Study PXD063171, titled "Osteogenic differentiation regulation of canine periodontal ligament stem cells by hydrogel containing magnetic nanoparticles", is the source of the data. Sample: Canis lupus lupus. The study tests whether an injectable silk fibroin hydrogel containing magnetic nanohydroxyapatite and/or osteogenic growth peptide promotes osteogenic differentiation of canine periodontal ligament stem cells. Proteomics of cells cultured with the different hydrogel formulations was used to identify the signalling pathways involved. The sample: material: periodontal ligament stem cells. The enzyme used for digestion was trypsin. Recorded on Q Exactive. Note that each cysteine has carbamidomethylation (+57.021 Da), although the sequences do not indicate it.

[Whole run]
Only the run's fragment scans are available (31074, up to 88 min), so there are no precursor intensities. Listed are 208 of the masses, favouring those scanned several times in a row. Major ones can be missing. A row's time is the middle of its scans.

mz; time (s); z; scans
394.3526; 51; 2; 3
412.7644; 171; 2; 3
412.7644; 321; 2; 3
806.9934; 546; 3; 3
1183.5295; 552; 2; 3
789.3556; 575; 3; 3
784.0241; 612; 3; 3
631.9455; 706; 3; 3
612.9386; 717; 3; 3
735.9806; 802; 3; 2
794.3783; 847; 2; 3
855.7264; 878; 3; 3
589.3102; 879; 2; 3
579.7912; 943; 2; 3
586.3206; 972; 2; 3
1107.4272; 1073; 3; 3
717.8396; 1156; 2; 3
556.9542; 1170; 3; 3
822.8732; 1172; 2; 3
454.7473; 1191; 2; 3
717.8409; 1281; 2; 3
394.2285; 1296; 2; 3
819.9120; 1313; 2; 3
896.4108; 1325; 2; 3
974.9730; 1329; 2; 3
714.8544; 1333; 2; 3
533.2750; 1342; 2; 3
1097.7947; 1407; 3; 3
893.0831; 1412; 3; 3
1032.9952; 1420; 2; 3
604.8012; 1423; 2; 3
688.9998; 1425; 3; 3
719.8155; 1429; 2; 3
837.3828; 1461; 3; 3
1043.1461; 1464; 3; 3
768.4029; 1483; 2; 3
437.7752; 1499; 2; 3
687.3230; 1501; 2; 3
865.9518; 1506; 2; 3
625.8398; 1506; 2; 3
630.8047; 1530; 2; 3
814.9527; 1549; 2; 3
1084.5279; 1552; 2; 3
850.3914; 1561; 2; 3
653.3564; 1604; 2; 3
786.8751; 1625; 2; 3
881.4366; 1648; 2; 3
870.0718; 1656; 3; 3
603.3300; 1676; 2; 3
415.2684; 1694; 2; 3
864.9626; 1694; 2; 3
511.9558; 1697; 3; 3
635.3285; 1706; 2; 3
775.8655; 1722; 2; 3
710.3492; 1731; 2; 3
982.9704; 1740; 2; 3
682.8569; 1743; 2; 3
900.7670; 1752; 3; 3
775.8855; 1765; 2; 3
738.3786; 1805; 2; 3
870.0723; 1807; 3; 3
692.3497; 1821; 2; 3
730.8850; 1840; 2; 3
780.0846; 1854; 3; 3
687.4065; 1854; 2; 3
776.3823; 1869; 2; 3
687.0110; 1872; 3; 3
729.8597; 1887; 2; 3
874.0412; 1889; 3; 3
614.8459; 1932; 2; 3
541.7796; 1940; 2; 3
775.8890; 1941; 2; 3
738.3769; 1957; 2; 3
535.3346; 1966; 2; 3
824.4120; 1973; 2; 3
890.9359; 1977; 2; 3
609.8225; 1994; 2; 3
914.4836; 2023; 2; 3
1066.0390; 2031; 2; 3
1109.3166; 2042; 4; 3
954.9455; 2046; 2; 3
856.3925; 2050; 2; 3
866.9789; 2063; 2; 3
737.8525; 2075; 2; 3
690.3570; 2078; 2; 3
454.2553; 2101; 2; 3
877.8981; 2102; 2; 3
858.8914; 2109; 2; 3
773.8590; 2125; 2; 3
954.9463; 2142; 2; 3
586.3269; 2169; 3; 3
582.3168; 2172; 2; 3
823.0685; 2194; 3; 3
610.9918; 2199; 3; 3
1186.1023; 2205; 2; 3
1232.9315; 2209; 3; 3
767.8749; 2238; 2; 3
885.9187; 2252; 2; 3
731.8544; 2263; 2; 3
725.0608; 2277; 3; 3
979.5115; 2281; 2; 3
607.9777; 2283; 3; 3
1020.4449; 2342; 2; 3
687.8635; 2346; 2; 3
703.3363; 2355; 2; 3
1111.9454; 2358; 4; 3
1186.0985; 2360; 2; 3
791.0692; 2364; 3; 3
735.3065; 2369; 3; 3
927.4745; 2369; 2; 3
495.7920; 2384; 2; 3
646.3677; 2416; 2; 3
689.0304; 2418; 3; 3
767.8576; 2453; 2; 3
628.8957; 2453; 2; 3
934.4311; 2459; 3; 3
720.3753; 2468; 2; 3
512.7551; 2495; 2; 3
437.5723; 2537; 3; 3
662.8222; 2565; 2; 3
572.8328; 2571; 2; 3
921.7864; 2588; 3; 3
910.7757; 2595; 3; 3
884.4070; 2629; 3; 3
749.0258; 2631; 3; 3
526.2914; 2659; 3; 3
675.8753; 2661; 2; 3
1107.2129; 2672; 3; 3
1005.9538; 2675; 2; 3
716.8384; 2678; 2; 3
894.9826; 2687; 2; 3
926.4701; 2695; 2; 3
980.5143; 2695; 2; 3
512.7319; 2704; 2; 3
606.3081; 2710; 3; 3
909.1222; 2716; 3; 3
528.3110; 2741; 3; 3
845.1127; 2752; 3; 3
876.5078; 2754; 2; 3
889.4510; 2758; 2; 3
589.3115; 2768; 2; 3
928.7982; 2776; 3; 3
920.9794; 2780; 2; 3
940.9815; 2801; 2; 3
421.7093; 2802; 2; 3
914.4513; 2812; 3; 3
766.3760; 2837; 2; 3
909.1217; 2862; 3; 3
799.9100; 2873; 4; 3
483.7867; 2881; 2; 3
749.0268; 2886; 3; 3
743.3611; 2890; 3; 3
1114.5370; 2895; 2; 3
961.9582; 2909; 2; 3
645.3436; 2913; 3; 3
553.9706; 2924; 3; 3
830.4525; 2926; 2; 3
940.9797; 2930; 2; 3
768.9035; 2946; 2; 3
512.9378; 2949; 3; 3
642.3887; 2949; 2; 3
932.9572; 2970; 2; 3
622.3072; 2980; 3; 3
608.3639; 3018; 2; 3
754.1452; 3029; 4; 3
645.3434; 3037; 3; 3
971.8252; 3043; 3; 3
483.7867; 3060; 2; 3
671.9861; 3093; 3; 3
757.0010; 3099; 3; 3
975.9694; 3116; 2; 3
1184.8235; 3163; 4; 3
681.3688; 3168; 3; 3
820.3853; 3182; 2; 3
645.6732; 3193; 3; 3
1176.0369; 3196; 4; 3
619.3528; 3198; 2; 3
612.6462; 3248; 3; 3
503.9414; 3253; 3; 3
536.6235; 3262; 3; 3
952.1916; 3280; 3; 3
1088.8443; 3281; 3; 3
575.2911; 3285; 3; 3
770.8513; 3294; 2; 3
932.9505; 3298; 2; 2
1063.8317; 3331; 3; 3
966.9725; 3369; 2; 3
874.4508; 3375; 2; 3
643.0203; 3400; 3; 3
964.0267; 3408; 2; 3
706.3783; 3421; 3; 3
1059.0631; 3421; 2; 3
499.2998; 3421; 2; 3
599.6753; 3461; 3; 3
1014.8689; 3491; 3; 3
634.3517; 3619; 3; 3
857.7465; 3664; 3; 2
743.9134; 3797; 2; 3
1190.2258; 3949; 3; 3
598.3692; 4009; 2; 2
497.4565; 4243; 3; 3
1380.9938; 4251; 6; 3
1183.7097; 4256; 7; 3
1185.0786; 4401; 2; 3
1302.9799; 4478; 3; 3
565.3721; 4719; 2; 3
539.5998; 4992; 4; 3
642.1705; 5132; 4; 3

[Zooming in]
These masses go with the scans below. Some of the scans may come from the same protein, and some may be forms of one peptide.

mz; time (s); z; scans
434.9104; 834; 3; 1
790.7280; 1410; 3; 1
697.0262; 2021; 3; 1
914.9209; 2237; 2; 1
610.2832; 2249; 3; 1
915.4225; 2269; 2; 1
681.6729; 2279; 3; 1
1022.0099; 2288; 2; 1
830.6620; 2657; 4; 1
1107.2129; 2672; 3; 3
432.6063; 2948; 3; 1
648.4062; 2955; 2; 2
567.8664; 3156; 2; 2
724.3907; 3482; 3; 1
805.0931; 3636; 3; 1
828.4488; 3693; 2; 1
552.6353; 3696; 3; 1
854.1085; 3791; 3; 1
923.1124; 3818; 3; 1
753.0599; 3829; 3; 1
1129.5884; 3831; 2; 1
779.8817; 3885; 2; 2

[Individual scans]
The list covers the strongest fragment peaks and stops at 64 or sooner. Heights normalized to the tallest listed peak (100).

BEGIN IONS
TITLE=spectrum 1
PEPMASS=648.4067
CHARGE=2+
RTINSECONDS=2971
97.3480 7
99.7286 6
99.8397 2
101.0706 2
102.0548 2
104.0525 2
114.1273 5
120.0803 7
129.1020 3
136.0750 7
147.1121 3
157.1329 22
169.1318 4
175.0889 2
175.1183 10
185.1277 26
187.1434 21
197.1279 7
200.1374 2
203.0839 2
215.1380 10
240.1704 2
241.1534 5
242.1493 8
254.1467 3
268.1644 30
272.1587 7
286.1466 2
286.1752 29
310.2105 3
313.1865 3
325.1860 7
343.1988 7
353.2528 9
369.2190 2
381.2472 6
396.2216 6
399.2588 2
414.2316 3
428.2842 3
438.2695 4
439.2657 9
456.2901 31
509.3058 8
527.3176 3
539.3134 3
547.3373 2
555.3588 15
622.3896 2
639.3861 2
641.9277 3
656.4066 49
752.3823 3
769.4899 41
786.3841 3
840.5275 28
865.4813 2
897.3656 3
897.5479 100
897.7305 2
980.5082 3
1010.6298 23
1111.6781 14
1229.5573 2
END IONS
Ranked matches:
1. ALTLGALTVPLAR | 99%
Annotation:
897.5479	y9+
656.4066	y6+
769.4899	y7+
268.1644	b3-H2O+
286.1752	b3+
185.1277	b2+
1010.6298	y10+
157.1329	a2+
187.1434	LT-CO internal
555.3588	y5+
1111.6781	y11+
175.1183	y1+
215.1380	LT internal
439.2657	y4-NH3+
509.3058	b6-H2O+
242.1493	LGA internal
272.1587	TLG internal
343.1988	TLGA internal
197.1279	VP internal
381.2472	b4-H2O+
438.2695	b5-H2O+
169.1318	VP-CO internal
310.2105	VPL internal
527.3176	b6+
254.1467	TLG-H2O internal
547.3373	y11-H2O++
639.3861	y6-NH3+
622.3896	b7-H2O+
399.2588	b4+

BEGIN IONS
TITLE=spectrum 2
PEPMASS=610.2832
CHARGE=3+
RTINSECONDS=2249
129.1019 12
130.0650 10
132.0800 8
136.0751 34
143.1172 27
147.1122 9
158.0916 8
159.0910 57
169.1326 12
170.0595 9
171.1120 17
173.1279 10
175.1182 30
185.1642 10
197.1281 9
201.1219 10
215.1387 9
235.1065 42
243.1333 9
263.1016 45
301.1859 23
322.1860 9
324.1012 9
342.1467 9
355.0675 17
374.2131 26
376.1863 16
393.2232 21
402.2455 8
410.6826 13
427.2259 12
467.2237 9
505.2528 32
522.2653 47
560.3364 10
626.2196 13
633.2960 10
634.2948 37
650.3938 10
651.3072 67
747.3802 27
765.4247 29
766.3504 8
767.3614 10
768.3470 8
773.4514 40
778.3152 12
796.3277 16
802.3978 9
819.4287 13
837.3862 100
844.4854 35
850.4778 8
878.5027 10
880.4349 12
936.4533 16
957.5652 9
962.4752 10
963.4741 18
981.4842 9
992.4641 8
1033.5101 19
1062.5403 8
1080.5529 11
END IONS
Ranked matches:
1. AVYCTNSPVWEEAFR | 99%
Annotation:
837.3862	y6+
651.3072	y5+
159.0910	immonium W
522.2653	y4+
136.0751	immonium Y
175.1182	y1+
143.1172	a2+
393.2232	y3+
1033.5101	y8+
171.1120	b2+
936.4533	y7+
796.3277	b7+
410.6826	y6-NH3++
778.3152	b7-H2O+
169.1326	PV-CO internal
633.2960	y5-H2O+
324.1012	YC internal
197.1281	PV internal
322.1860	y2+
158.0916	y1-NH3+
Likely interfering peptide: LDTHPAMITVLEMGAAR [z=3] - y4+ 374.2131, b4+ 467.2237, y5+ 505.2528, y6+ 634.2948, y7+ 747.3802, b7+ 766.3504

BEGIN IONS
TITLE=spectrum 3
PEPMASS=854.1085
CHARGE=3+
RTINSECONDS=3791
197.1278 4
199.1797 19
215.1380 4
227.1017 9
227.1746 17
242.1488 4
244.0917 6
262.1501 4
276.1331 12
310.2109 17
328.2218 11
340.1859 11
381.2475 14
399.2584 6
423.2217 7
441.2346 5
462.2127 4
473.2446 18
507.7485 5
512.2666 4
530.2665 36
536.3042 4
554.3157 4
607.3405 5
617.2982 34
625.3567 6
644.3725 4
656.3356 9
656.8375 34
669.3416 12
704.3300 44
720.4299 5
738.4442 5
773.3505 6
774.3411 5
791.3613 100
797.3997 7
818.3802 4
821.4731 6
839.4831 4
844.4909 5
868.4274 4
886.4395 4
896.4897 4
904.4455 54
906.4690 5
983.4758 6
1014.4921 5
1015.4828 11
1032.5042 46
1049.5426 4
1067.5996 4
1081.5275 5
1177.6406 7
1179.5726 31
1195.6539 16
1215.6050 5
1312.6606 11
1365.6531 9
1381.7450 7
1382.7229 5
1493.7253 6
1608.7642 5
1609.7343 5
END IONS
Ranked matches:
1. LLTAPELTLDQWFQLSSSGPNSR | 99%
Annotation:
791.3613	y8+
904.4455	y9+
1032.5042	y10+
704.3300	y7+
530.2665	y5+
617.2982	y6+
1179.5726	y11+
199.1797	a2+
473.2446	y4+
227.1746	b2+
310.2109	b3-H2O+
1195.6539	b11+
381.2475	b4-H2O+
669.3416	PELTLD internal
276.1331	FQ internal
1015.4828	y10-NH3+
328.2218	b3+
340.1859	PEL internal
1365.6531	y12+
227.1017	PE internal
1177.6406	b11-H2O+
821.4731	b8-H2O+
625.3567	b6+
399.2584	b4+
773.3505	y8-H2O+
244.0917	DQ internal
1014.4921	y10-H2O+
507.7485	y10-H2O++
738.4442	b7+
607.3405	b6-H2O+
720.4299	b7-H2O+
441.2346	PELT internal
1215.6050	y22-NH3++
1081.5275	y19++
774.3411	y8-NH3+
1067.5996	b10+
886.4395	y9-H2O+
462.2127	QWF internal
197.1278	LT-H2O internal
839.4831	b8+
215.1380	LT internal
262.1501	y2+
242.1488	QL internal
554.3157	PELTL internal

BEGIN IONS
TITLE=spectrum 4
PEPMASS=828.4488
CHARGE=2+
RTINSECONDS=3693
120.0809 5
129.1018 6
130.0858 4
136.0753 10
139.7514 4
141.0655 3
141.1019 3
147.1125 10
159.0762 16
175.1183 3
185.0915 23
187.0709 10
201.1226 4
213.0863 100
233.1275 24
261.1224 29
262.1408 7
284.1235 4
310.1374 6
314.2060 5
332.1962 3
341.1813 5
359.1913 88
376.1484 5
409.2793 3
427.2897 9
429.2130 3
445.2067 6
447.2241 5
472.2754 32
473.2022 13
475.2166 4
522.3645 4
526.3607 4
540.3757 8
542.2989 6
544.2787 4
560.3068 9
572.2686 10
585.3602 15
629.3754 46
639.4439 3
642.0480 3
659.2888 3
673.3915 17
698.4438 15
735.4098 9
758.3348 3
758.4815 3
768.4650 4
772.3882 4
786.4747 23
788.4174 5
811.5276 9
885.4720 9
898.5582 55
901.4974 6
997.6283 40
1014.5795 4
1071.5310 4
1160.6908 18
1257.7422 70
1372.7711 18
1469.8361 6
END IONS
Ranked matches:
1. DAPDPYVSLLLLPDK | 99%
Annotation:
213.0863	PD internal
359.1913	y3+
1257.7422	y11+
898.5582	y8+
629.3754	y11++
997.6283	y9+
472.2754	y4+
261.1224	PY internal
233.1275	PY-CO internal
185.0915	PD-CO internal
1160.6908	y10+
1372.7711	y12+
673.3915	PYVSLL internal
159.0762	a2+
585.3602	y5+
698.4438	y6+
473.2022	PDPY internal
572.2686	PDPYV internal
147.1125	y1+
136.0753	immonium Y
187.0709	b2+
560.3068	PYVSL internal
427.2897	SLLL internal
811.5276	y7+
735.4098	y13++
262.1408	y2+
1469.8361	y13+
129.1018	y1-H2O+
310.1374	PDP internal
376.1484	DPY internal
447.2241	PYVS internal
341.1813	y3-H2O+
314.2060	SLL internal
201.1226	SL internal
284.1235	b3+
1071.5310	b10+
475.2166	DPYV internal
130.0858	y1-NH3+
758.3348	b7+

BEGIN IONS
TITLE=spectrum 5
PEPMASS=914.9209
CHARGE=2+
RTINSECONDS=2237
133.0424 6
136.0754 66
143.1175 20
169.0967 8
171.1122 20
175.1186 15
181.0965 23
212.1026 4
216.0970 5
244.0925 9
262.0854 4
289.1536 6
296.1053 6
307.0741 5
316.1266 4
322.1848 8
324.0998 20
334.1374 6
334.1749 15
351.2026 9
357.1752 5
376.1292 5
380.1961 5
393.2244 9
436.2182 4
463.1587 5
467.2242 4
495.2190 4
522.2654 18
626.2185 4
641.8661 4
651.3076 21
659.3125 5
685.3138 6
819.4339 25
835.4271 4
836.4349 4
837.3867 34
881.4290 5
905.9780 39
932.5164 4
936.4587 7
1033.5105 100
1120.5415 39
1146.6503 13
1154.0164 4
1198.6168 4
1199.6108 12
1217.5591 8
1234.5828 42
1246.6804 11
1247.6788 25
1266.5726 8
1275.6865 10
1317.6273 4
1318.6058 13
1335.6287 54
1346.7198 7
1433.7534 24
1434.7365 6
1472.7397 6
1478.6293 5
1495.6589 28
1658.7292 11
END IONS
The same neutral mass as scan 2, at another charge and at about the same time. The peaks in common include scan 2's y1+, y2+, y3+, y4+, y5+, y6+, y7+ and y8+.
Ranked matches:
1. AVYCTNSPVWEEAFR | 99%
Annotation:
1033.5105	y8+
136.0754	immonium Y
1335.6287	y11+
1234.5828	y10+
1120.5415	y9+
837.3867	y6+
1495.6589	y12+
651.3076	y5+
324.0998	YC internal
171.1122	b2+
143.1175	a2+
522.2654	y4+
334.1749	b3+
175.1186	y1+
1318.6058	y11-NH3+
1658.7292	y13+
393.2244	y3+
1217.5591	y10-NH3+
322.1848	y2+
936.4587	y7+
296.1053	YC-CO internal
133.0424	immonium C(cam)
463.1587	CTNS internal
216.0970	TN internal
1478.6293	y12-NH3+
659.3125	y11-H2O++
376.1292	CTN internal
316.1266	WE internal
262.0854	CT internal
1317.6273	y11-H2O+

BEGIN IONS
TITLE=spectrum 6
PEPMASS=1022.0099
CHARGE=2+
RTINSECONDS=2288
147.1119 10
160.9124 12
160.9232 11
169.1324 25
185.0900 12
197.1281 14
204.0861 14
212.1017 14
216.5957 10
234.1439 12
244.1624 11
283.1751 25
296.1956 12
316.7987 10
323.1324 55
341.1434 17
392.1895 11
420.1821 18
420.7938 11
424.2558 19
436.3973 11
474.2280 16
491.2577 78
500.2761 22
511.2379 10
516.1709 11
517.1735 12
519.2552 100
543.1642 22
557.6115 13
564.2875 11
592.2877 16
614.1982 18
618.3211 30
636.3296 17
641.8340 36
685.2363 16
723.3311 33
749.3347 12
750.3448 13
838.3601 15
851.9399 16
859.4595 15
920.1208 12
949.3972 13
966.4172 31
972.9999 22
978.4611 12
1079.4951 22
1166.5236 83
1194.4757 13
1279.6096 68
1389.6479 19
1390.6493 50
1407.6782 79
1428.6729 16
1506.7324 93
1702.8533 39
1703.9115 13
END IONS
Ranked matches:
1. EPNPVVQLSIQDMTQESK | 99%
Annotation:
519.2552	b5-H2O+
1506.7324	y13+
1166.5236	y10+
1407.6782	y12+
1279.6096	y11+
323.1324	b3-H2O+
1390.6493	y12-NH3+
1702.8533	y15+
723.3311	y6+
966.4172	y8+
618.3211	b6-H2O+
169.1324	PV-CO internal
1079.4951	y9+
1389.6479	y12-H2O+
424.2558	PVVQ internal
420.1821	b4-H2O+
636.3296	b6+
341.1434	b3+
851.9399	y15++
592.2877	y5+
838.3601	y7+
859.4595	b8-H2O+
197.1281	PV internal
212.1017	PN internal
949.3972	y8-NH3+
296.1956	PVV internal
234.1439	y2+
147.1119	y1+

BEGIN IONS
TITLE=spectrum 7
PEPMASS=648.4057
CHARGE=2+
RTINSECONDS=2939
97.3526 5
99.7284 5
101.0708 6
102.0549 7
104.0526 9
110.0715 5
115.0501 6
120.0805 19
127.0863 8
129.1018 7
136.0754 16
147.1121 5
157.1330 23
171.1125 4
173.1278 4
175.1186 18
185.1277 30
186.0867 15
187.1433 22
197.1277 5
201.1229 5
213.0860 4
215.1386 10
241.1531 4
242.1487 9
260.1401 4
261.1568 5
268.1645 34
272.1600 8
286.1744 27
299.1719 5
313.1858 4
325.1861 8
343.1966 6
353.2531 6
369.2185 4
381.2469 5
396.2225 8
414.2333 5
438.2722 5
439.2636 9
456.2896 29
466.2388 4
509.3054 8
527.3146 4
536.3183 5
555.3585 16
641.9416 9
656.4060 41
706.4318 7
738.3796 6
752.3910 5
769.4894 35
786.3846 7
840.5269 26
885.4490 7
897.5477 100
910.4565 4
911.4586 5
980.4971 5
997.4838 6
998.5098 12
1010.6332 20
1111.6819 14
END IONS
The same precursor as scan 1. Recurring here: scan 1's b6+, y1+, y5+, y6+, y7+, y9+, y10+ and y11+.
Ranked matches:
1. ALTLGALTVPLAR | 99%
Annotation:
897.5477	y9+
656.4060	y6+
769.4894	y7+
268.1645	b3-H2O+
185.1277	b2+
286.1744	b3+
157.1330	a2+
187.1433	LT-CO internal
1010.6332	y10+
175.1186	y1+
555.3585	y5+
1111.6819	y11+
215.1386	LT internal
439.2636	y4-NH3+
242.1487	LGA internal
272.1600	TLG internal
509.3054	b6-H2O+
343.1966	TLGA internal
381.2469	b4-H2O+
197.1277	VP internal
438.2722	b5-H2O+
201.1229	TV internal
173.1278	TV-CO internal
171.1125	LG internal
527.3146	b6+

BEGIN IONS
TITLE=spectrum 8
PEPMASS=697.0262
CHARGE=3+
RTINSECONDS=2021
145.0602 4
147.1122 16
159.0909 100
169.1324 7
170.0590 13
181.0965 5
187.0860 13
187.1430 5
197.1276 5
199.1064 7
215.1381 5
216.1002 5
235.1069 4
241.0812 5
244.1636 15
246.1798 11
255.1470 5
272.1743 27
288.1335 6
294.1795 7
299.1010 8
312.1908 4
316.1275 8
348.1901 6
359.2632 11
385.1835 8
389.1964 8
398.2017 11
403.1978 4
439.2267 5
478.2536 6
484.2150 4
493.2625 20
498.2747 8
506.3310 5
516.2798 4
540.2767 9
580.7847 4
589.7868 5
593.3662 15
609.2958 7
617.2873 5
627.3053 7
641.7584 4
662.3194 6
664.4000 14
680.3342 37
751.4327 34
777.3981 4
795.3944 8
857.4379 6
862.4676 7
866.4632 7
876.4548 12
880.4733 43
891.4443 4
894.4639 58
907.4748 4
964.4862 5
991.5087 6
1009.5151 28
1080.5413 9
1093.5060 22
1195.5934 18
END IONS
Ranked matches:
1. TLSHTSAPVWEESASFLVK | 99%
Annotation:
159.0909	immonium W
894.4639	b9+
880.4733	y8+
680.3342	b7-H2O+
751.4327	y7+
1009.5151	y9+
1195.5934	y10+
147.1122	y1+
593.3662	y5+
664.4000	y6+
876.4548	b9-H2O+
398.2017	b8++
246.1798	y2+
359.2632	y3+
1080.5413	b10+
540.2767	b5+
316.1275	WE internal
795.3944	b8+
389.1964	b8-H2O++
609.2958	b6-H2O+
627.3053	b6+
862.4676	y8-H2O+
866.4632	a9+
288.1335	WE-CO internal
991.5087	y9-H2O+
348.1901	SFL internal
215.1381	b2+
187.1430	a2+
197.1276	b2-H2O+
506.3310	y4+
589.7868	y10-NH3++
439.2267	b4+
235.1069	SF internal

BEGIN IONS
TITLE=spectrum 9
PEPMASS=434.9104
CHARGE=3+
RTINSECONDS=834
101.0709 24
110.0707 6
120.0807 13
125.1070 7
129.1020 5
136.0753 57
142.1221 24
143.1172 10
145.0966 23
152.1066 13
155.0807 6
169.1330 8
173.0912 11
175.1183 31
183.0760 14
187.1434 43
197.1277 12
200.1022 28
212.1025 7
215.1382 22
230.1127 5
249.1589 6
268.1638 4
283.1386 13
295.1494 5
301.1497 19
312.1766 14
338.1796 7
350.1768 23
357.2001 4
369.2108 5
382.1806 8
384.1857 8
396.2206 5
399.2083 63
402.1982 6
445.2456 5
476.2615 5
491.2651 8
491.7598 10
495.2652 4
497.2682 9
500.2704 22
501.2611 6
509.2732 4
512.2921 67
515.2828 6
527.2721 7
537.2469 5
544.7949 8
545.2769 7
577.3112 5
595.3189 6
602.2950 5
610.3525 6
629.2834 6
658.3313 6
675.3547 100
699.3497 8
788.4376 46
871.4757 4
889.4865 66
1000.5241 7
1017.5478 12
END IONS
Ranked matches:
1. LTAQTLYLSHR | 99%
Annotation:
675.3547	y5+
512.2921	y4+
889.4865	y7+
399.2083	y3+
136.0753	immonium Y
788.4376	y6+
187.1434	a2+
175.1183	y1+
200.1022	AQ internal
101.0709	immonium Q
145.0966	TA-CO internal
215.1382	b2+
500.2704	y8-H2O++
301.1497	TAQ internal
312.1766	y2+
283.1386	TAQ-H2O internal
197.1277	b2-H2O+
1017.5478	y8+
173.0912	TA internal
497.2682	b5-H2O+
382.1806	y3-NH3+
544.7949	y9++
212.1025	QT-H2O internal
1000.5241	y8-NH3+
338.1796	y5++
515.2828	b5+
658.3313	y5-NH3+
155.0807	TA-H2O internal
402.1982	TAQT internal
610.3525	b6-H2O+
110.0707	immonium H
595.3189	y10++
396.2206	b4-H2O+
230.1127	QT internal
295.1494	y2-NH3+
445.2456	y7++
871.4757	y7-H2O+
495.2652	y4-NH3+
268.1638	b3-H2O+
509.2732	y8++

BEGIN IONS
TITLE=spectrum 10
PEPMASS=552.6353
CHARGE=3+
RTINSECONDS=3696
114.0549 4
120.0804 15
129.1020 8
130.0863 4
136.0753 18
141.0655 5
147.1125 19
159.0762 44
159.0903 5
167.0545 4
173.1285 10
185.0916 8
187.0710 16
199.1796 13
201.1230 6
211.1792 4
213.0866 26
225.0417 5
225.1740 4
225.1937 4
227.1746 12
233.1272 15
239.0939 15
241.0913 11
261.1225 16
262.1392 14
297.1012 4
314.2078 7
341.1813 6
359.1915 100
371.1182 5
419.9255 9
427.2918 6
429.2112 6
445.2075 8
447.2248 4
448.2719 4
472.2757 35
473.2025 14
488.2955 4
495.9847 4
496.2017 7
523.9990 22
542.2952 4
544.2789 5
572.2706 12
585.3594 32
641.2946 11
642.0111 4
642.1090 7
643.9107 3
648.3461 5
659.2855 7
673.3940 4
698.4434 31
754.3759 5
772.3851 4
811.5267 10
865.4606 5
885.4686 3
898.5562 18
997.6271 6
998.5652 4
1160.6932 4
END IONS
The same neutral mass as scan 4, in a different charge state and at about the same time. Recurring here: scan 4's y3+, y4+, y5+, y6+, y7+, y8+, y9+ and y10+.
Ranked matches:
1. DAPDPYVSLLLLPDK | 99%
Annotation:
359.1915	y3+
159.0762	a2+
472.2757	y4+
585.3594	y5+
698.4434	y6+
213.0866	PD internal
147.1125	y1+
136.0753	immonium Y
898.5562	y8+
187.0710	b2+
261.1225	PY internal
233.1272	PY-CO internal
473.2025	PDPY internal
262.1392	y2+
199.1796	LL-CO internal
227.1746	LL internal
572.2706	PDPYV internal
811.5267	y7+
173.1285	SL-CO internal
185.0916	PD-CO internal
129.1020	y1-H2O+
314.2078	SLL internal
496.2017	b5+
997.6271	y9+
201.1230	SL internal
341.1813	y3-H2O+
427.2918	SLLL internal
673.3940	PYVSLL internal
447.2248	PYVS internal
130.0863	y1-NH3+
1160.6932	y10+

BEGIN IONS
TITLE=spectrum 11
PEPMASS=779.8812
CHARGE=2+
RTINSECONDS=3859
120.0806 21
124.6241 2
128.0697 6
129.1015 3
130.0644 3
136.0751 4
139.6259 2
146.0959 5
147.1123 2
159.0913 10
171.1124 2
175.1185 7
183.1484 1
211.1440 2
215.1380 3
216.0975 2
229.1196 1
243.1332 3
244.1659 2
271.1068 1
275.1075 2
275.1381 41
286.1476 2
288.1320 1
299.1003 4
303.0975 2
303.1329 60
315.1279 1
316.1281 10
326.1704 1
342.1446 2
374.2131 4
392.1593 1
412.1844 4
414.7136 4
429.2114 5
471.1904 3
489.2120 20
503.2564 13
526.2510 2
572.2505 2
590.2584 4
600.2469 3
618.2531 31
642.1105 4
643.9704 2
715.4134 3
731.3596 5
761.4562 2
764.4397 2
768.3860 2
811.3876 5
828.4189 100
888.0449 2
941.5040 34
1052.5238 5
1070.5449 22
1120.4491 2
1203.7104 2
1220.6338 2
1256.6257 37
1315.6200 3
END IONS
Ranked matches:
1. [+26.0157]-FEWELPLDEAQR | 85%
Annotation:
828.4189	y7+
303.1329	b2+
275.1381	a2+
1256.6257	y10+
941.5040	y8+
618.2531	b4+
1070.5449	y9+
120.0806	immonium F
489.2120	b3+
503.2564	y4+
159.0913	immonium W
316.1281	EW internal
175.1185	y1+
429.2114	WEL internal
146.0959	a1+
731.3596	y6+
811.3876	y7-NH3+
590.2584	a4+
374.2131	y3+
414.7136	y7++
243.1332	EL internal
215.1380	EL-CO internal
600.2469	b4-H2O+
526.2510	PLDEA internal
286.1476	y2-NH3+
211.1440	LP internal
326.1704	PLD internal
183.1484	LP-CO internal
229.1196	LD internal
288.1320	EW-CO internal

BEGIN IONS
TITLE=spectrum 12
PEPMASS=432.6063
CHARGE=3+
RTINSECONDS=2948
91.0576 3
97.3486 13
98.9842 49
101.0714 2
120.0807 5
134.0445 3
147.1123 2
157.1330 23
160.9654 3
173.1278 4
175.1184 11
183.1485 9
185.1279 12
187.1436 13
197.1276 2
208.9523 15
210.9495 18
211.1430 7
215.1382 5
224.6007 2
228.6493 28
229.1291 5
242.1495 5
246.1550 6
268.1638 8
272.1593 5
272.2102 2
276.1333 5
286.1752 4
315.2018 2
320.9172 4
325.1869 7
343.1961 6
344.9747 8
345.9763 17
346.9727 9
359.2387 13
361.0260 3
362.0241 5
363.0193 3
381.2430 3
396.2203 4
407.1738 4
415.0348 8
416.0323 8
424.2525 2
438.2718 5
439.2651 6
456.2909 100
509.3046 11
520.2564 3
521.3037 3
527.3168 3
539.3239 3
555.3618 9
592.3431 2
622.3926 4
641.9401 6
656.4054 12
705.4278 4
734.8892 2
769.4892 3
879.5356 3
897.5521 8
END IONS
The same neutral mass as scan 7, at another charge and at about the same time. Shared peaks include that scan's b2+, b3+, b6+, y1+, y5+, y6+, y7+ and y9+.
Ranked matches:
1. ALTLGALTVPLAR | 99%
Annotation:
456.2909	y4+
228.6493	y4++
157.1330	a2+
187.1436	LT-CO internal
359.2387	y3+
185.1279	b2+
656.4054	y6+
175.1184	y1+
509.3046	b6-H2O+
555.3618	y5+
183.1485	PL-CO internal
897.5521	y9+
268.1638	b3-H2O+
211.1430	PL internal
343.1961	TLGA internal
246.1550	y2+
439.2651	y4-NH3+
242.1495	LGA internal
438.2718	b5-H2O+
272.1593	TLG internal
215.1382	LT internal
229.1291	y2-NH3+
622.3926	b7-H2O+
286.1752	b3+
769.4892	y7+
879.5356	y9-H2O+
527.3168	b6+
197.1276	VP internal

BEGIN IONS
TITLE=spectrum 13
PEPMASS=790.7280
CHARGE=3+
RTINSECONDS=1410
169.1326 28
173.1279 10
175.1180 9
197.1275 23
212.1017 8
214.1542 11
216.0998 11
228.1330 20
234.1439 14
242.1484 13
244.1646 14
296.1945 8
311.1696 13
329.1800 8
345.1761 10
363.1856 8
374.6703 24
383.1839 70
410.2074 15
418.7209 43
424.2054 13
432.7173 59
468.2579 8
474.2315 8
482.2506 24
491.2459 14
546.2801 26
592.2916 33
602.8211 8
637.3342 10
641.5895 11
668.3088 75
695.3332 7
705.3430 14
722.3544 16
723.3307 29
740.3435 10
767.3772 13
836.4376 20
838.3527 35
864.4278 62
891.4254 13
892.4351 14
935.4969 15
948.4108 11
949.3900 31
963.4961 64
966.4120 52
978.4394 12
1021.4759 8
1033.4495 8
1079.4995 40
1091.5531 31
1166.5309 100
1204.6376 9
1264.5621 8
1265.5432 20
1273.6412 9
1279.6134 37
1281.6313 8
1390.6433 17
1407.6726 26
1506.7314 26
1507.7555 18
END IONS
Compared with scan 6, the neutral mass is about 327.16 Da heavier. The peaks in common include scan 6's y6+, y7+, y8+, y9+, y10+, y11+, y12+ and y13+. Moved by the same mass: that scan's b3+ to 668.3088 (b6+ here), b6+ to 963.4961 (b9+ here).
Ranked matches:
1. GNREPNPVVQLSIQDMTQESK | 99%
Annotation:
1166.5309	y10+
668.3088	b6+
383.1839	b7++
963.4961	b9+
864.4278	b8+
432.7173	b8++
966.4120	y8+
1079.4995	y9+
1279.6134	y11+
838.3527	y7+
592.2916	y5+
949.3900	y8-NH3+
1091.5531	b10+
723.3307	y6+
169.1326	PV-CO internal
1506.7314	y13+
1407.6726	y12+
546.2801	b10++
374.6703	b7-NH3++
482.2506	b9++
197.1275	PV internal
836.4376	a8+
228.1330	VQ internal
1390.6433	y12-NH3+
935.4969	a9+
491.2459	y4+
234.1439	y2+
424.2054	b8-NH3++
242.1484	QL internal
311.1696	NPV internal
948.4108	y8-H2O+
214.1542	QL-CO internal
345.1761	y3-H2O+
637.3342	b12-H2O++
1204.6376	b11+
329.1800	QLS internal
602.8211	b11++
363.1856	y3+
296.1945	PVV internal
212.1017	PN internal
695.3332	y12-H2O++

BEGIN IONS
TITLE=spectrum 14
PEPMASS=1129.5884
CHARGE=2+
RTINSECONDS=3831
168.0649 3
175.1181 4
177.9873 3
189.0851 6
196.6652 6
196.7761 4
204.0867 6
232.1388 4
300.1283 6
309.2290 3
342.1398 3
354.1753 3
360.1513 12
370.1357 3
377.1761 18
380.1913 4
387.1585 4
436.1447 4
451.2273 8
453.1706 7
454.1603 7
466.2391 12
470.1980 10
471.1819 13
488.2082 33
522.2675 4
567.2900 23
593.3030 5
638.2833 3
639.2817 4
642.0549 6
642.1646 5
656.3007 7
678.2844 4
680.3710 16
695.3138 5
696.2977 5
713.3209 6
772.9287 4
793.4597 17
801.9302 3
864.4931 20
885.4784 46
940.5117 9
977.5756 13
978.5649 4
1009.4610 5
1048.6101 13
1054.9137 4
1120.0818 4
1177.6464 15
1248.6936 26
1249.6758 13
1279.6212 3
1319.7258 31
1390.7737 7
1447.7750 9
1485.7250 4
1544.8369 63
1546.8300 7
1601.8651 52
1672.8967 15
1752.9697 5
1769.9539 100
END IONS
Ranked matches:
1. TSGNQPAGPGAAAEALALLTSFGR isolated at M+1 | 99%
Annotation:
1769.9539	y19+
1544.8369	y16+
1601.8651	y17+
885.4784	y19++
488.2082	b5+
1319.7258	y13+
1248.6936	y12+
567.2900	y5+
864.4931	y8+
793.4597	y7+
680.3710	y6+
1177.6464	y11+
1672.8967	y18+
1048.6101	y10+
471.1819	b5-NH3+
977.5756	y9+
360.1513	b4+
466.2391	y4+
470.1980	b5-H2O+
1447.7750	y15+
940.5117	y20-H2O++
451.2273	PAGPGA internal
656.3007	b7+
1390.7737	y14+
713.3209	b8+
300.1283	GNQ internal
189.0851	b2+
696.2977	b8-NH3+
695.3138	b8-H2O+
1009.4610	b12+
387.1585	SGNQ internal
639.2817	b7-NH3+
772.9287	y16++
1120.0818	prec-H2O++
380.1913	PAGPG internal
232.1388	y2+
175.1181	y1+
354.1753	QPAG internal
342.1398	b4-H2O+
638.2833	b7-H2O+

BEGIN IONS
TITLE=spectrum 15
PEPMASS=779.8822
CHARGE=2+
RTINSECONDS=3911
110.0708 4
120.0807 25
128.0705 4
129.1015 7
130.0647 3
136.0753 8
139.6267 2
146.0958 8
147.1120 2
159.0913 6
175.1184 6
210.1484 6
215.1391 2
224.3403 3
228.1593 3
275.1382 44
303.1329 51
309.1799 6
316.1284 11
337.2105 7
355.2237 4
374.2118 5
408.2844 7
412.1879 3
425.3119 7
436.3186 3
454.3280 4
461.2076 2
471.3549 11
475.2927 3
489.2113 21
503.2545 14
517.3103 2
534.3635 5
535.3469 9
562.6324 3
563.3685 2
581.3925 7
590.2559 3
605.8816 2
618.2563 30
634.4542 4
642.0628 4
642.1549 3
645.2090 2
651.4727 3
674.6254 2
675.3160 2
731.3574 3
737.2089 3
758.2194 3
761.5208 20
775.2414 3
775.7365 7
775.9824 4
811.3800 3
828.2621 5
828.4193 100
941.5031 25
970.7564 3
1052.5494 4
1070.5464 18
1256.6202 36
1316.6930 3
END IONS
The same precursor as scan 11. The peaks in common include scan 11's y1+, y3+, y4+, y6+, y7+, y8+, y9+ and y10+.
Ranked matches:
1. [+26.0157]-FEWELPLDEAQR | 85%
Annotation:
828.4193	y7+
303.1329	b2+
275.1382	a2+
1256.6202	y10+
618.2563	b4+
941.5031	y8+
120.0807	immonium F
489.2113	b3+
1070.5464	y9+
503.2545	y4+
316.1284	EW internal
146.0958	a1+
159.0913	immonium W
175.1184	y1+
374.2118	y3+
731.3574	y6+
590.2559	a4+

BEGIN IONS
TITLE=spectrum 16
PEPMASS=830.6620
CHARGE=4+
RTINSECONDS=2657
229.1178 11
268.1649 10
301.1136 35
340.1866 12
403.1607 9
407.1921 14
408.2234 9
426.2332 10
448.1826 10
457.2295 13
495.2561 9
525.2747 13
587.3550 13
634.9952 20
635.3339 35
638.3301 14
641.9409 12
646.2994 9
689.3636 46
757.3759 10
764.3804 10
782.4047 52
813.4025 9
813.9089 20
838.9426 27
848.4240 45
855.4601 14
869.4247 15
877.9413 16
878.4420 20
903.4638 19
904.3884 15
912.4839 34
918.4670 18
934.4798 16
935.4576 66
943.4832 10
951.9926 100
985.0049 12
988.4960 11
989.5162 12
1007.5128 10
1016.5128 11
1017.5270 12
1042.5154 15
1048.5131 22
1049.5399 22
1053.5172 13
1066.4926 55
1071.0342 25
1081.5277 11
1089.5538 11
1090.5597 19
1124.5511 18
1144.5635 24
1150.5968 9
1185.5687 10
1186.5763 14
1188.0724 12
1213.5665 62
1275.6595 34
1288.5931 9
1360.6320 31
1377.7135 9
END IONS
Ranked matches:
1. GAPSLSPSSSSLSEEPELWGGLTHGPSSAPQLR isolated at M+1 | 90%
Annotation:
951.9926	y18++
782.4047	y15++
689.3636	y14++
635.3339	y18+++ isotope
912.4839	y9+
838.9426	y16++
1049.5399	y10+
634.9952	y18+++
903.4638	y17++
1124.5511	y21++
855.4601	y8+
525.2747	y10++
1053.5172	b12-H2O+
340.1866	PEL internal
1016.5128	y19++
426.2332	b5+
1007.5128	y19-H2O++
943.4832	y18-NH3++
1377.7135	y14+
1150.5968	y11+
408.2234	b5-H2O+
495.2561	b6-H2O+

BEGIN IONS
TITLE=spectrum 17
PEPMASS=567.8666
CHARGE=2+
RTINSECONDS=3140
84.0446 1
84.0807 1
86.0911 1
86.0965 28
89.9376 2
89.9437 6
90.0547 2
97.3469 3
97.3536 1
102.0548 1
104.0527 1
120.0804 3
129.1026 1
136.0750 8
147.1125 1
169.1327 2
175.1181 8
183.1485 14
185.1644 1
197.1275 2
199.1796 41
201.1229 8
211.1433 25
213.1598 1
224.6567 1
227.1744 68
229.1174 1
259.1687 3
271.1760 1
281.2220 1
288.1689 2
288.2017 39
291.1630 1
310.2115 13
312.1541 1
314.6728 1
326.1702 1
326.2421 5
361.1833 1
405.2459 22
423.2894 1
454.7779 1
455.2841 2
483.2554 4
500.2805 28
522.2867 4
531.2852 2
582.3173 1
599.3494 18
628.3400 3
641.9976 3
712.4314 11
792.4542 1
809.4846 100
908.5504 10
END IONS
Ranked matches:
1. LLVPLVPDLR | 99%
Annotation:
809.4846	y7+
227.1744	b2+
199.1796	a2+
288.2017	y2+
500.2805	y4+
86.0965	immonium L/I
211.1433	PL internal
405.2459	y7++
599.3494	y5+
183.1485	PL-CO internal
310.2115	LVP internal
712.4314	y6+
908.5504	y8+
175.1181	y1+
201.1229	DL-CO internal
326.2421	b3+
483.2554	y4-NH3+
522.2867	PLVPD internal
169.1327	VP-CO internal
197.1275	VP internal
185.1644	LV-CO internal
792.4542	y7-NH3+
213.1598	LV internal
312.1541	VPD internal
454.7779	y8++
582.3173	y5-NH3+
229.1174	DL internal
271.1760	y2-NH3+
326.1702	PDL internal

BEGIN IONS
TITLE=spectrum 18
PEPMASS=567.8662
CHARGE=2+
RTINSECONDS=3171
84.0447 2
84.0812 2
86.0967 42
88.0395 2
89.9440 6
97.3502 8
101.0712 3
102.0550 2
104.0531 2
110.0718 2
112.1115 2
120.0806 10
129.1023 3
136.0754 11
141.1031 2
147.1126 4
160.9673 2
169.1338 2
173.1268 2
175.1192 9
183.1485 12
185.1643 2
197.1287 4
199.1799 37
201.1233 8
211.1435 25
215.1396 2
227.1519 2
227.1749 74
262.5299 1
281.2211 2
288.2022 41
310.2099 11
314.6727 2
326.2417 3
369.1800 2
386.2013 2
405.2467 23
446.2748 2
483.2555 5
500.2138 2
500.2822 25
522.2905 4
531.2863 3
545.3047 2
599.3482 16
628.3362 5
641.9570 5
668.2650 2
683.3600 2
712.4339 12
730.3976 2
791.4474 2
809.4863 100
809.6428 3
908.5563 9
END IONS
Same precursor as scan 17. Recurring here: that scan's y1+, y2+, y4+, y5+, y6+, y7+, y7++ and y8+.
Ranked matches:
1. LLVPLVPDLR | 99%
Annotation:
809.4863	y7+
227.1749	b2+
86.0967	immonium L/I
288.2022	y2+
199.1799	a2+
500.2822	y4+
211.1435	PL internal
405.2467	y7++
599.3482	y5+
712.4339	y6+
183.1485	PL-CO internal
310.2099	LVP internal
175.1192	y1+
908.5563	y8+
483.2555	y4-NH3+
197.1287	VP internal
522.2905	PLVPD internal
326.2417	b3+
169.1338	VP-CO internal
88.0395	immonium D
386.2013	y3-NH3+

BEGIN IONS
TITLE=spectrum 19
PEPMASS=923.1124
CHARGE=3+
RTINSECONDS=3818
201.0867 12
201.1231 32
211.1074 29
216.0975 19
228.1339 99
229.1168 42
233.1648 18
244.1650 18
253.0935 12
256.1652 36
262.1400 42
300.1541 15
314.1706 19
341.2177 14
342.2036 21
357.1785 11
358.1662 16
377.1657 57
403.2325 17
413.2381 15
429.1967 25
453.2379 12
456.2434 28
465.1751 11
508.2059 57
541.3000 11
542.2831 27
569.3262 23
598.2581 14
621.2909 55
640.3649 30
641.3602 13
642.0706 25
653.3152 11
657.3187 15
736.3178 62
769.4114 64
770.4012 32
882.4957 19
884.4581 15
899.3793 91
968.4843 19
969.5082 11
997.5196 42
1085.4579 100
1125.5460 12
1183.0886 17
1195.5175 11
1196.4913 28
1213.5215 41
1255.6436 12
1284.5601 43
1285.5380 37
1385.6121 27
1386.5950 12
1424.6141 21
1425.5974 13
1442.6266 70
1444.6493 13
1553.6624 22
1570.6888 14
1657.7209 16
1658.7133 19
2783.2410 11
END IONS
Ranked matches:
1. VQLDLAEIDLSQGTAQWYDLMDDK | 99%
Annotation:
1085.4579	y8+
228.1339	b2+
899.3793	y7+
1442.6266	y12+
769.4114	b7+
736.3178	y6+
377.1657	y3+
508.2059	y4+
621.2909	y5+
1284.5601	y10+
997.5196	b9+
262.1400	y2+
229.1168	LD internal
1213.5215	y9+
201.1231	LS internal
640.3649	b6+
211.1074	b2-NH3+
1196.4913	y9-NH3+
456.2434	b4+
1385.6121	y11+
429.1967	DLAE internal
569.3262	b5+
1553.6624	y13-NH3+
1424.6141	y12-H2O+
342.2036	LDL internal
1658.7133	y14+ isotope
216.0975	SQ internal
882.4957	b8+
314.1706	LAE internal
1657.7209	y14+
413.2381	LDLA internal
300.1541	DLA internal
598.2581	y9-H2O++
1570.6888	y13+
341.2177	b3+
1425.5974	y12-NH3+
201.0867	AE internal
465.1751	WYD internal
1195.5175	y9-H2O+
357.1785	QLD internal

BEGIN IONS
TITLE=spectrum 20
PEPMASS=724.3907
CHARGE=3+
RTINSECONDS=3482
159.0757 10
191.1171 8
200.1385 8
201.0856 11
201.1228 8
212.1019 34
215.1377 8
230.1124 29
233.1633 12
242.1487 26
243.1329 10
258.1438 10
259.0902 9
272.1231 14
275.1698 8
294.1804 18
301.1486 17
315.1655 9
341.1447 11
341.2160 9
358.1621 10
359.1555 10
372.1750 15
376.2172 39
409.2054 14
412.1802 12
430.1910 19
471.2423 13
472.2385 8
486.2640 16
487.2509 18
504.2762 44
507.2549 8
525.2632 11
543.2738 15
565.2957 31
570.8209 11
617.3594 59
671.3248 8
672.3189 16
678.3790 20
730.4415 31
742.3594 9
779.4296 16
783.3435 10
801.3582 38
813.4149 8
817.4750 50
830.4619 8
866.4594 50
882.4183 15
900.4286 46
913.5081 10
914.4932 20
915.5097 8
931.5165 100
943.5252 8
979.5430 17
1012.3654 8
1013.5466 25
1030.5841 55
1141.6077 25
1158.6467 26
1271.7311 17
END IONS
Ranked matches:
1. ASAAELEEVLQVNSLIQTQK | 99%
Annotation:
931.5165	y8+
617.3594	y5+
1030.5841	y9+
817.4750	y7+
900.4286	b9+
504.2762	y4+
376.2172	y3+
801.3582	b8+
212.1019	b3-H2O+
730.4415	y6+
230.1124	b3+
1158.6467	y10+
242.1487	LQ internal
1141.6077	y10-NH3+
914.4932	y8-NH3+
430.1910	b5+
487.2509	y4-NH3+
1271.7311	y11+
301.1486	b4+
672.3189	b7+
486.2640	y4-H2O+
882.4183	b9-H2O+
543.2738	b6+
372.1750	ELE internal
272.1231	AAE internal
471.2423	LEEV internal
412.1802	b5-H2O+
570.8209	y10-H2O++
525.2632	b6-H2O+
201.0856	AE internal
358.1621	EEV internal
159.0757	b2+
243.1329	EL internal
913.5081	y8-H2O+
359.1555	SAAE internal
783.3435	b8-H2O+
258.1438	y2-NH3+
315.1655	NSL internal
341.2160	VLQ internal
259.0902	EE internal
201.1228	SL internal
275.1698	y2+
215.1377	EL-CO internal
Likely interfering peptide: FADDTYTESYISTIGVDFK [z=3] - y2+ 294.1804, y3+ 409.2054, y5+ 565.2957, y6+ 678.3790, y7+ 779.4296, y8+ 866.4594, y9+ 979.5430

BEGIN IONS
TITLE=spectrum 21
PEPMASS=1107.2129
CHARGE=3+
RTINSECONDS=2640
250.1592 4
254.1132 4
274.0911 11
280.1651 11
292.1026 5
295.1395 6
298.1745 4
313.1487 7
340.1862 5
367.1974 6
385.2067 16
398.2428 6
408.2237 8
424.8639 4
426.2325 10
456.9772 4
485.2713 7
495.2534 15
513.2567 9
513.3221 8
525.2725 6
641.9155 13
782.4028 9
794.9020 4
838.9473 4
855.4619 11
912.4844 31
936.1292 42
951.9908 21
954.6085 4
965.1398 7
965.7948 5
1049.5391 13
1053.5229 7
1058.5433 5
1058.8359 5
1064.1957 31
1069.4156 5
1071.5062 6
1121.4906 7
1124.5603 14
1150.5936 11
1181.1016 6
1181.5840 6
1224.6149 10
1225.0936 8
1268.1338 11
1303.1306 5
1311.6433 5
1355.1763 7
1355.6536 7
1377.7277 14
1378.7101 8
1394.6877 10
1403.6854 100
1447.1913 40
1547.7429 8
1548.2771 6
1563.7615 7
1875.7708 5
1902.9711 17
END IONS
Ranked matches:
1. GAPSLSPSSSSLSEEPELWGGLTHGPSSAPQLR isolated at M+1 | 99%
Annotation:
1403.6854	b29++
1447.1913	y28++
912.4844	y9+
1064.1957	y31+++
951.9908	y18++
1902.9711	y18+
385.2067	PSLS internal
495.2534	b6-H2O+
1124.5603	y21++
1377.7277	y14+
1049.5391	y10+
280.1651	PSL-H2O internal
855.4619	y8+
1150.5936	y11+
1268.1338	y24++
1224.6149	y23++
1394.6877	y27-H2O++
426.2325	b5+
513.2567	b6+
782.4028	y15++
513.3221	y4+
408.2237	b5-H2O+
313.1487	b4+
1355.1763	y26++
485.2713	a6+
1563.7615	b32-H2O++
1053.5229	b12-H2O+
1181.1016	y22++
295.1395	b4-H2O+
525.2725	y10++
1311.6433	y25++
1303.1306	y25-NH3++
340.1862	PEL internal
838.9473	y16++
298.1745	PSL internal

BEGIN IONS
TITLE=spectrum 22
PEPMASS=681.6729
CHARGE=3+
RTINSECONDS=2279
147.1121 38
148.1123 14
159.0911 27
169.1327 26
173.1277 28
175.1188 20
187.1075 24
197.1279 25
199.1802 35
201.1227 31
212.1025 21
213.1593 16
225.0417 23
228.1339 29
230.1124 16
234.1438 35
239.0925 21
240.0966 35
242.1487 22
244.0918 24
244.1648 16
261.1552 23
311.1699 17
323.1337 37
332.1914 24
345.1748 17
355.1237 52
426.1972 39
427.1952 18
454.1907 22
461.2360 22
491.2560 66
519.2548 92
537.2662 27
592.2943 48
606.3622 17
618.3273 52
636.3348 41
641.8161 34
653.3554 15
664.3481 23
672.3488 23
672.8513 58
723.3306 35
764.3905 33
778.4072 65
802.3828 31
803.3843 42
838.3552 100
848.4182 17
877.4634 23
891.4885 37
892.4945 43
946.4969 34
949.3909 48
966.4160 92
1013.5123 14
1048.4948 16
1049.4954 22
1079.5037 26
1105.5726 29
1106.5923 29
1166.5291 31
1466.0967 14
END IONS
The same neutral mass as scan 6, in a different charge state and at about the same time. Recurring here: that scan's y1+, y2+, y5+, y6+, y7+, y8+, y9+ and y10+.
Ranked matches:
1. EPNPVVQLSIQDMTQESK | 99%
Annotation:
838.3552	y7+
966.4160	y8+
519.2548	b5-H2O+
618.3273	b6-H2O+
592.2943	y5+
949.3909	y8-NH3+
636.3348	b6+
147.1121	y1+
323.1337	b3-H2O+
234.1438	y2+
723.3306	y6+
946.4969	b9-H2O+
764.3905	b7+
1166.5291	y10+
537.2662	b5+
1079.5037	y9+
877.4634	b8+
311.1699	NPV internal
345.1748	y3-H2O+

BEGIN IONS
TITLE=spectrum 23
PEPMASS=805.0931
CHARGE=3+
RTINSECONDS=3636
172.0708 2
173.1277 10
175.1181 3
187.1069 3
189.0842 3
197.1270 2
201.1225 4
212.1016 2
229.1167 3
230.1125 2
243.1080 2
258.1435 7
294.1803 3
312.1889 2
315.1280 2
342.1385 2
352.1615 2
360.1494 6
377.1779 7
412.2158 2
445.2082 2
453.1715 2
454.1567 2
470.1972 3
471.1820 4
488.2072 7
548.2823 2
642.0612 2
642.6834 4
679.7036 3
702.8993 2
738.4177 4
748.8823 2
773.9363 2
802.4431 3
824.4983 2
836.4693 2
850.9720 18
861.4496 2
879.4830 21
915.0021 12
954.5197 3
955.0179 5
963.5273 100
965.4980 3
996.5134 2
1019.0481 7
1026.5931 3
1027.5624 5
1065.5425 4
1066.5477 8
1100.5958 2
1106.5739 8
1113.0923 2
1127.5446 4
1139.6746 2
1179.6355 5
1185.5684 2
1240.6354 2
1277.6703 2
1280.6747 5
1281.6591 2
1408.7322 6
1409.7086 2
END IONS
Ranked matches:
1. TSGNQPAGPGAAAEALALLTSFGRR | 99%
Annotation:
963.5273	y20++
879.4830	y18++
850.9720	y17++
915.0021	y19++
488.2072	b5+
1019.0481	y21-NH3++
360.1494	b4+
955.0179	y20-NH3++
1027.5624	y21++
738.4177	y14++
471.1820	b5-NH3+
802.4431	y16++
175.1181	y1+
189.0842	b2+
470.1972	b5-H2O+
954.5197	y20-H2O++
773.9363	y15++
702.8993	y13++
172.0708	GN internal
243.1080	NQ internal
1113.0923	y23++
342.1385	b4-H2O+
212.1016	GPG internal
836.4693	y7+

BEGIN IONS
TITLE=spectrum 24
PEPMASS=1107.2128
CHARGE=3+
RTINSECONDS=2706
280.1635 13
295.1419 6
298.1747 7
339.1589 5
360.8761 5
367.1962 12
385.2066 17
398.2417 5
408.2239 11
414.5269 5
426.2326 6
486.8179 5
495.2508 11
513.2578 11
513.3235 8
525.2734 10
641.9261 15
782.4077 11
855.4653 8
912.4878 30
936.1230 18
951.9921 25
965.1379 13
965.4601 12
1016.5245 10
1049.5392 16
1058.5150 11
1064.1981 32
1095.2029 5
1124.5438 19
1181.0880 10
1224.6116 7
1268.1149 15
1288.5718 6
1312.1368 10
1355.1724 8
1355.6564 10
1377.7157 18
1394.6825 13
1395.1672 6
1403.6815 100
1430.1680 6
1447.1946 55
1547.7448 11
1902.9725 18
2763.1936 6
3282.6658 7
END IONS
Ranked matches:
1. GAPSLSPSSSSLSEEPELWGGLTHGPSSAPQLR isolated at M+1 | 90%
Annotation:
1403.6815	b29++
1447.1946	y28++
912.4878	y9+
951.9921	y18++
1124.5438	y21++
1902.9725	y18+
1377.7157	y14+
385.2066	PSLS internal
1049.5392	y10+
1268.1149	y24++
280.1635	PSL-H2O internal
495.2508	b6-H2O+
408.2239	b5-H2O+
782.4077	y15++
513.2578	b6+
525.2734	y10++
1181.0880	y22++
1016.5245	y19++
1355.1724	y26++
513.3235	y4+
855.4653	y8+
1224.6116	y23++
298.1747	PSL internal
295.1419	b4-H2O+
426.2326	b5+
1395.1672	y27-NH3++

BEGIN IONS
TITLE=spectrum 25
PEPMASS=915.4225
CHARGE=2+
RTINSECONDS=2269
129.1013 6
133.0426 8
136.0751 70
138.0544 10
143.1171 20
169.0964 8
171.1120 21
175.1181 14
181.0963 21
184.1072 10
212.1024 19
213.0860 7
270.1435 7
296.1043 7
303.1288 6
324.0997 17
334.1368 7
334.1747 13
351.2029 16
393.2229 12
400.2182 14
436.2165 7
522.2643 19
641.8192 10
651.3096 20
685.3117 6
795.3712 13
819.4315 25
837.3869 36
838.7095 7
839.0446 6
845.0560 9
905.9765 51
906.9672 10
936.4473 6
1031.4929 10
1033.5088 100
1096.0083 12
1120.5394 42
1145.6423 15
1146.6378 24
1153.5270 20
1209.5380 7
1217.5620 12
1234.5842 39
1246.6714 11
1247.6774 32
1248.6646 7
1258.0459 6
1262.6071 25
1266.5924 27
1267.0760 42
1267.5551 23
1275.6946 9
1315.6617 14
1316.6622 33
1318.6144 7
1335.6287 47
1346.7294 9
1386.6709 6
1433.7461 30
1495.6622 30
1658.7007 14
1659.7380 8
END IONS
Ranked matches:
1. AVYCTNSPVWEEAFR isolated at M+1 | 99%
Annotation:
1033.5088	y8+
136.0751	immonium Y
1335.6287	y11+
1120.5394	y9+
1234.5842	y10+
837.3869	y6+
1495.6622	y12+
171.1120	b2+
143.1171	a2+
651.3096	y5+
522.2643	y4+
324.0997	YC internal
175.1181	y1+
334.1747	b3+
393.2229	y3+
1217.5620	y10-NH3+
133.0426	immonium C(cam)
1318.6144	y11-NH3+
296.1043	YC-CO internal
936.4473	y7+
303.1288	TNS internal

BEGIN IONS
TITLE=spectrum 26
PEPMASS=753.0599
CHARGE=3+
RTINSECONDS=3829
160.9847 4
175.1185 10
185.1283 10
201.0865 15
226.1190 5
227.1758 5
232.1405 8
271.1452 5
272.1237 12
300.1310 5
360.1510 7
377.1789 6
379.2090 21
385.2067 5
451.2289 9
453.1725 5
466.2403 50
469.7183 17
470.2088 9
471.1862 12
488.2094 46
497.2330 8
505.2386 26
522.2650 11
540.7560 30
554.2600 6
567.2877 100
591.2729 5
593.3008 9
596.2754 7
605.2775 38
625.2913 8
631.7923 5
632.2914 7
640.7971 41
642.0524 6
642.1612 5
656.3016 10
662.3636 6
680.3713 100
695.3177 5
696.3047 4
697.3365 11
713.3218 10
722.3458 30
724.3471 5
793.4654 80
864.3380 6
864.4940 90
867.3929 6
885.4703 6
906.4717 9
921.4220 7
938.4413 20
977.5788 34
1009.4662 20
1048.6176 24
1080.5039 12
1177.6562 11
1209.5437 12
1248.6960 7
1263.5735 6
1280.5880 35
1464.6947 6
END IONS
Against scan 23, the neutral mass is about 156.10 Da lighter. Recurring here: that scan's b4+, b5+ and y1+. Shifted by that mass, divided by the ion's charge: that scan's y7+ to 680.3713 (y6+ here), y20++ to 885.4703 (y19++ here).
Ranked matches:
1. TSGNQPAGPGAAAEALALLTSFGR | 99%
Annotation:
567.2877	y5+
680.3713	y6+
864.4940	y8+
793.4654	y7+
466.2403	y4+
488.2094	b5+
1280.5880	b15+
977.5788	y9+
1048.6176	y10+
379.2090	y3+
1009.4662	b12+
938.4413	b11+
201.0865	AE internal
272.1237	AAE internal
1080.5039	b13+
471.1862	b5-NH3+
1209.5437	b14+
1177.6562	y11+
713.3218	b8+
175.1185	y1+
656.3016	b7+
185.1283	AL internal
451.2289	PAGPGA internal
232.1405	y2+
497.2330	PGAAAE internal
1248.6960	y12+
360.1510	b4+
662.3636	y6-H2O+
885.4703	y19++
867.3929	b10+
1263.5735	b15-NH3+
1464.6947	b17+
226.1190	QP internal
695.3177	b8-H2O+
300.1310	GNQ internal
385.2067	AEAL internal
227.1758	LL internal

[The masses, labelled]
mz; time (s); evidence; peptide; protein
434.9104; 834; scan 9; LTAQTLYLSHR; Extended synaptotagmin-1 (A0A8C0NRU6)
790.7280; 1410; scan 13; GNREPNPVVQLSIQDMTQESK; Extended synaptotagmin-1 (A0A8C0NRU6)
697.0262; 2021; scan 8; TLSHTSAPVWEESASFLVK; Extended synaptotagmin-1 (A0A8C0NRU6)
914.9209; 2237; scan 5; AVYCTNSPVWEEAFR; Extended synaptotagmin-1 (A0A8C0NRU6)
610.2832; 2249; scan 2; AVYCTNSPVWEEAFR; Extended synaptotagmin-1 (A0A8C0NRU6)
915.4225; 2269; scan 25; AVYCTNSPVWEEAFR isolated at M+1; Extended synaptotagmin-1 (A0A8C0NRU6)
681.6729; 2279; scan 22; EPNPVVQLSIQDMTQESK; Extended synaptotagmin-1 (A0A8C0NRU6)
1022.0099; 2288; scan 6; EPNPVVQLSIQDMTQESK; Extended synaptotagmin-1 (A0A8C0NRU6)
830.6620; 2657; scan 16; GAPSLSPSSSSLSEEPELWGGLTHGPSSAPQLR isolated at M+1; Extended synaptotagmin-1 (A0A8C0NRU6)
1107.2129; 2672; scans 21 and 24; GAPSLSPSSSSLSEEPELWGGLTHGPSSAPQLR isolated at M+1; Extended synaptotagmin-1 (A0A8C0NRU6)
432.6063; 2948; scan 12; ALTLGALTVPLAR; Extended synaptotagmin-1 (A0A8C0NRU6)
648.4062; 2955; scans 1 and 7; ALTLGALTVPLAR; Extended synaptotagmin-1 (A0A8C0NRU6)
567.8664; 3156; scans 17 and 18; LLVPLVPDLR; Extended synaptotagmin-1 (A0A8C0NRU6)
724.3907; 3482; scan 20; ASAAELEEVLQVNSLIQTQK; Extended synaptotagmin-1 (A0A8C0NRU6)
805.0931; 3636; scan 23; TSGNQPAGPGAAAEALALLTSFGRR; Extended synaptotagmin-1 (A0A8C0NRU6)
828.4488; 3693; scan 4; DAPDPYVSLLLLPDK; Extended synaptotagmin-1 (A0A8C0NRU6)
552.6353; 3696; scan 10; DAPDPYVSLLLLPDK; Extended synaptotagmin-1 (A0A8C0NRU6)
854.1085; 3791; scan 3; LLTAPELTLDQWFQLSSSGPNSR; Extended synaptotagmin-1 (A0A8C0NRU6)
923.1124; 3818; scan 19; VQLDLAEIDLSQGTAQWYDLMDDK; Extended synaptotagmin-1 (A0A8C0NRU6)
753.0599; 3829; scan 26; TSGNQPAGPGAAAEALALLTSFGR; Extended synaptotagmin-1 (A0A8C0NRU6)
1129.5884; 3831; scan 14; TSGNQPAGPGAAAEALALLTSFGR isolated at M+1; Extended synaptotagmin-1 (A0A8C0NRU6)
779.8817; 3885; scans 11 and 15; [+26.0157]-FEWELPLDEAQR; Extended synaptotagmin-1 (A0A8C0NRU6)

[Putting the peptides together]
- Scans 1, 2, 3, 4, 5, 6, 7, 8, 9, 10, 11, 12, 13, 14, 15, 16, 17, 18, 19, 20, 21, 22, 23, 24, 25 and 26: 15 peptides of Extended synaptotagmin-1 (A0A8C0NRU6). These scans cover residues 33-57, 111-121, 304-313, 500-535, 556-591, 777-796, 841-859, 926-958, 1010-1024, 1047-1058 and 1082-1105 of its 1110 residues.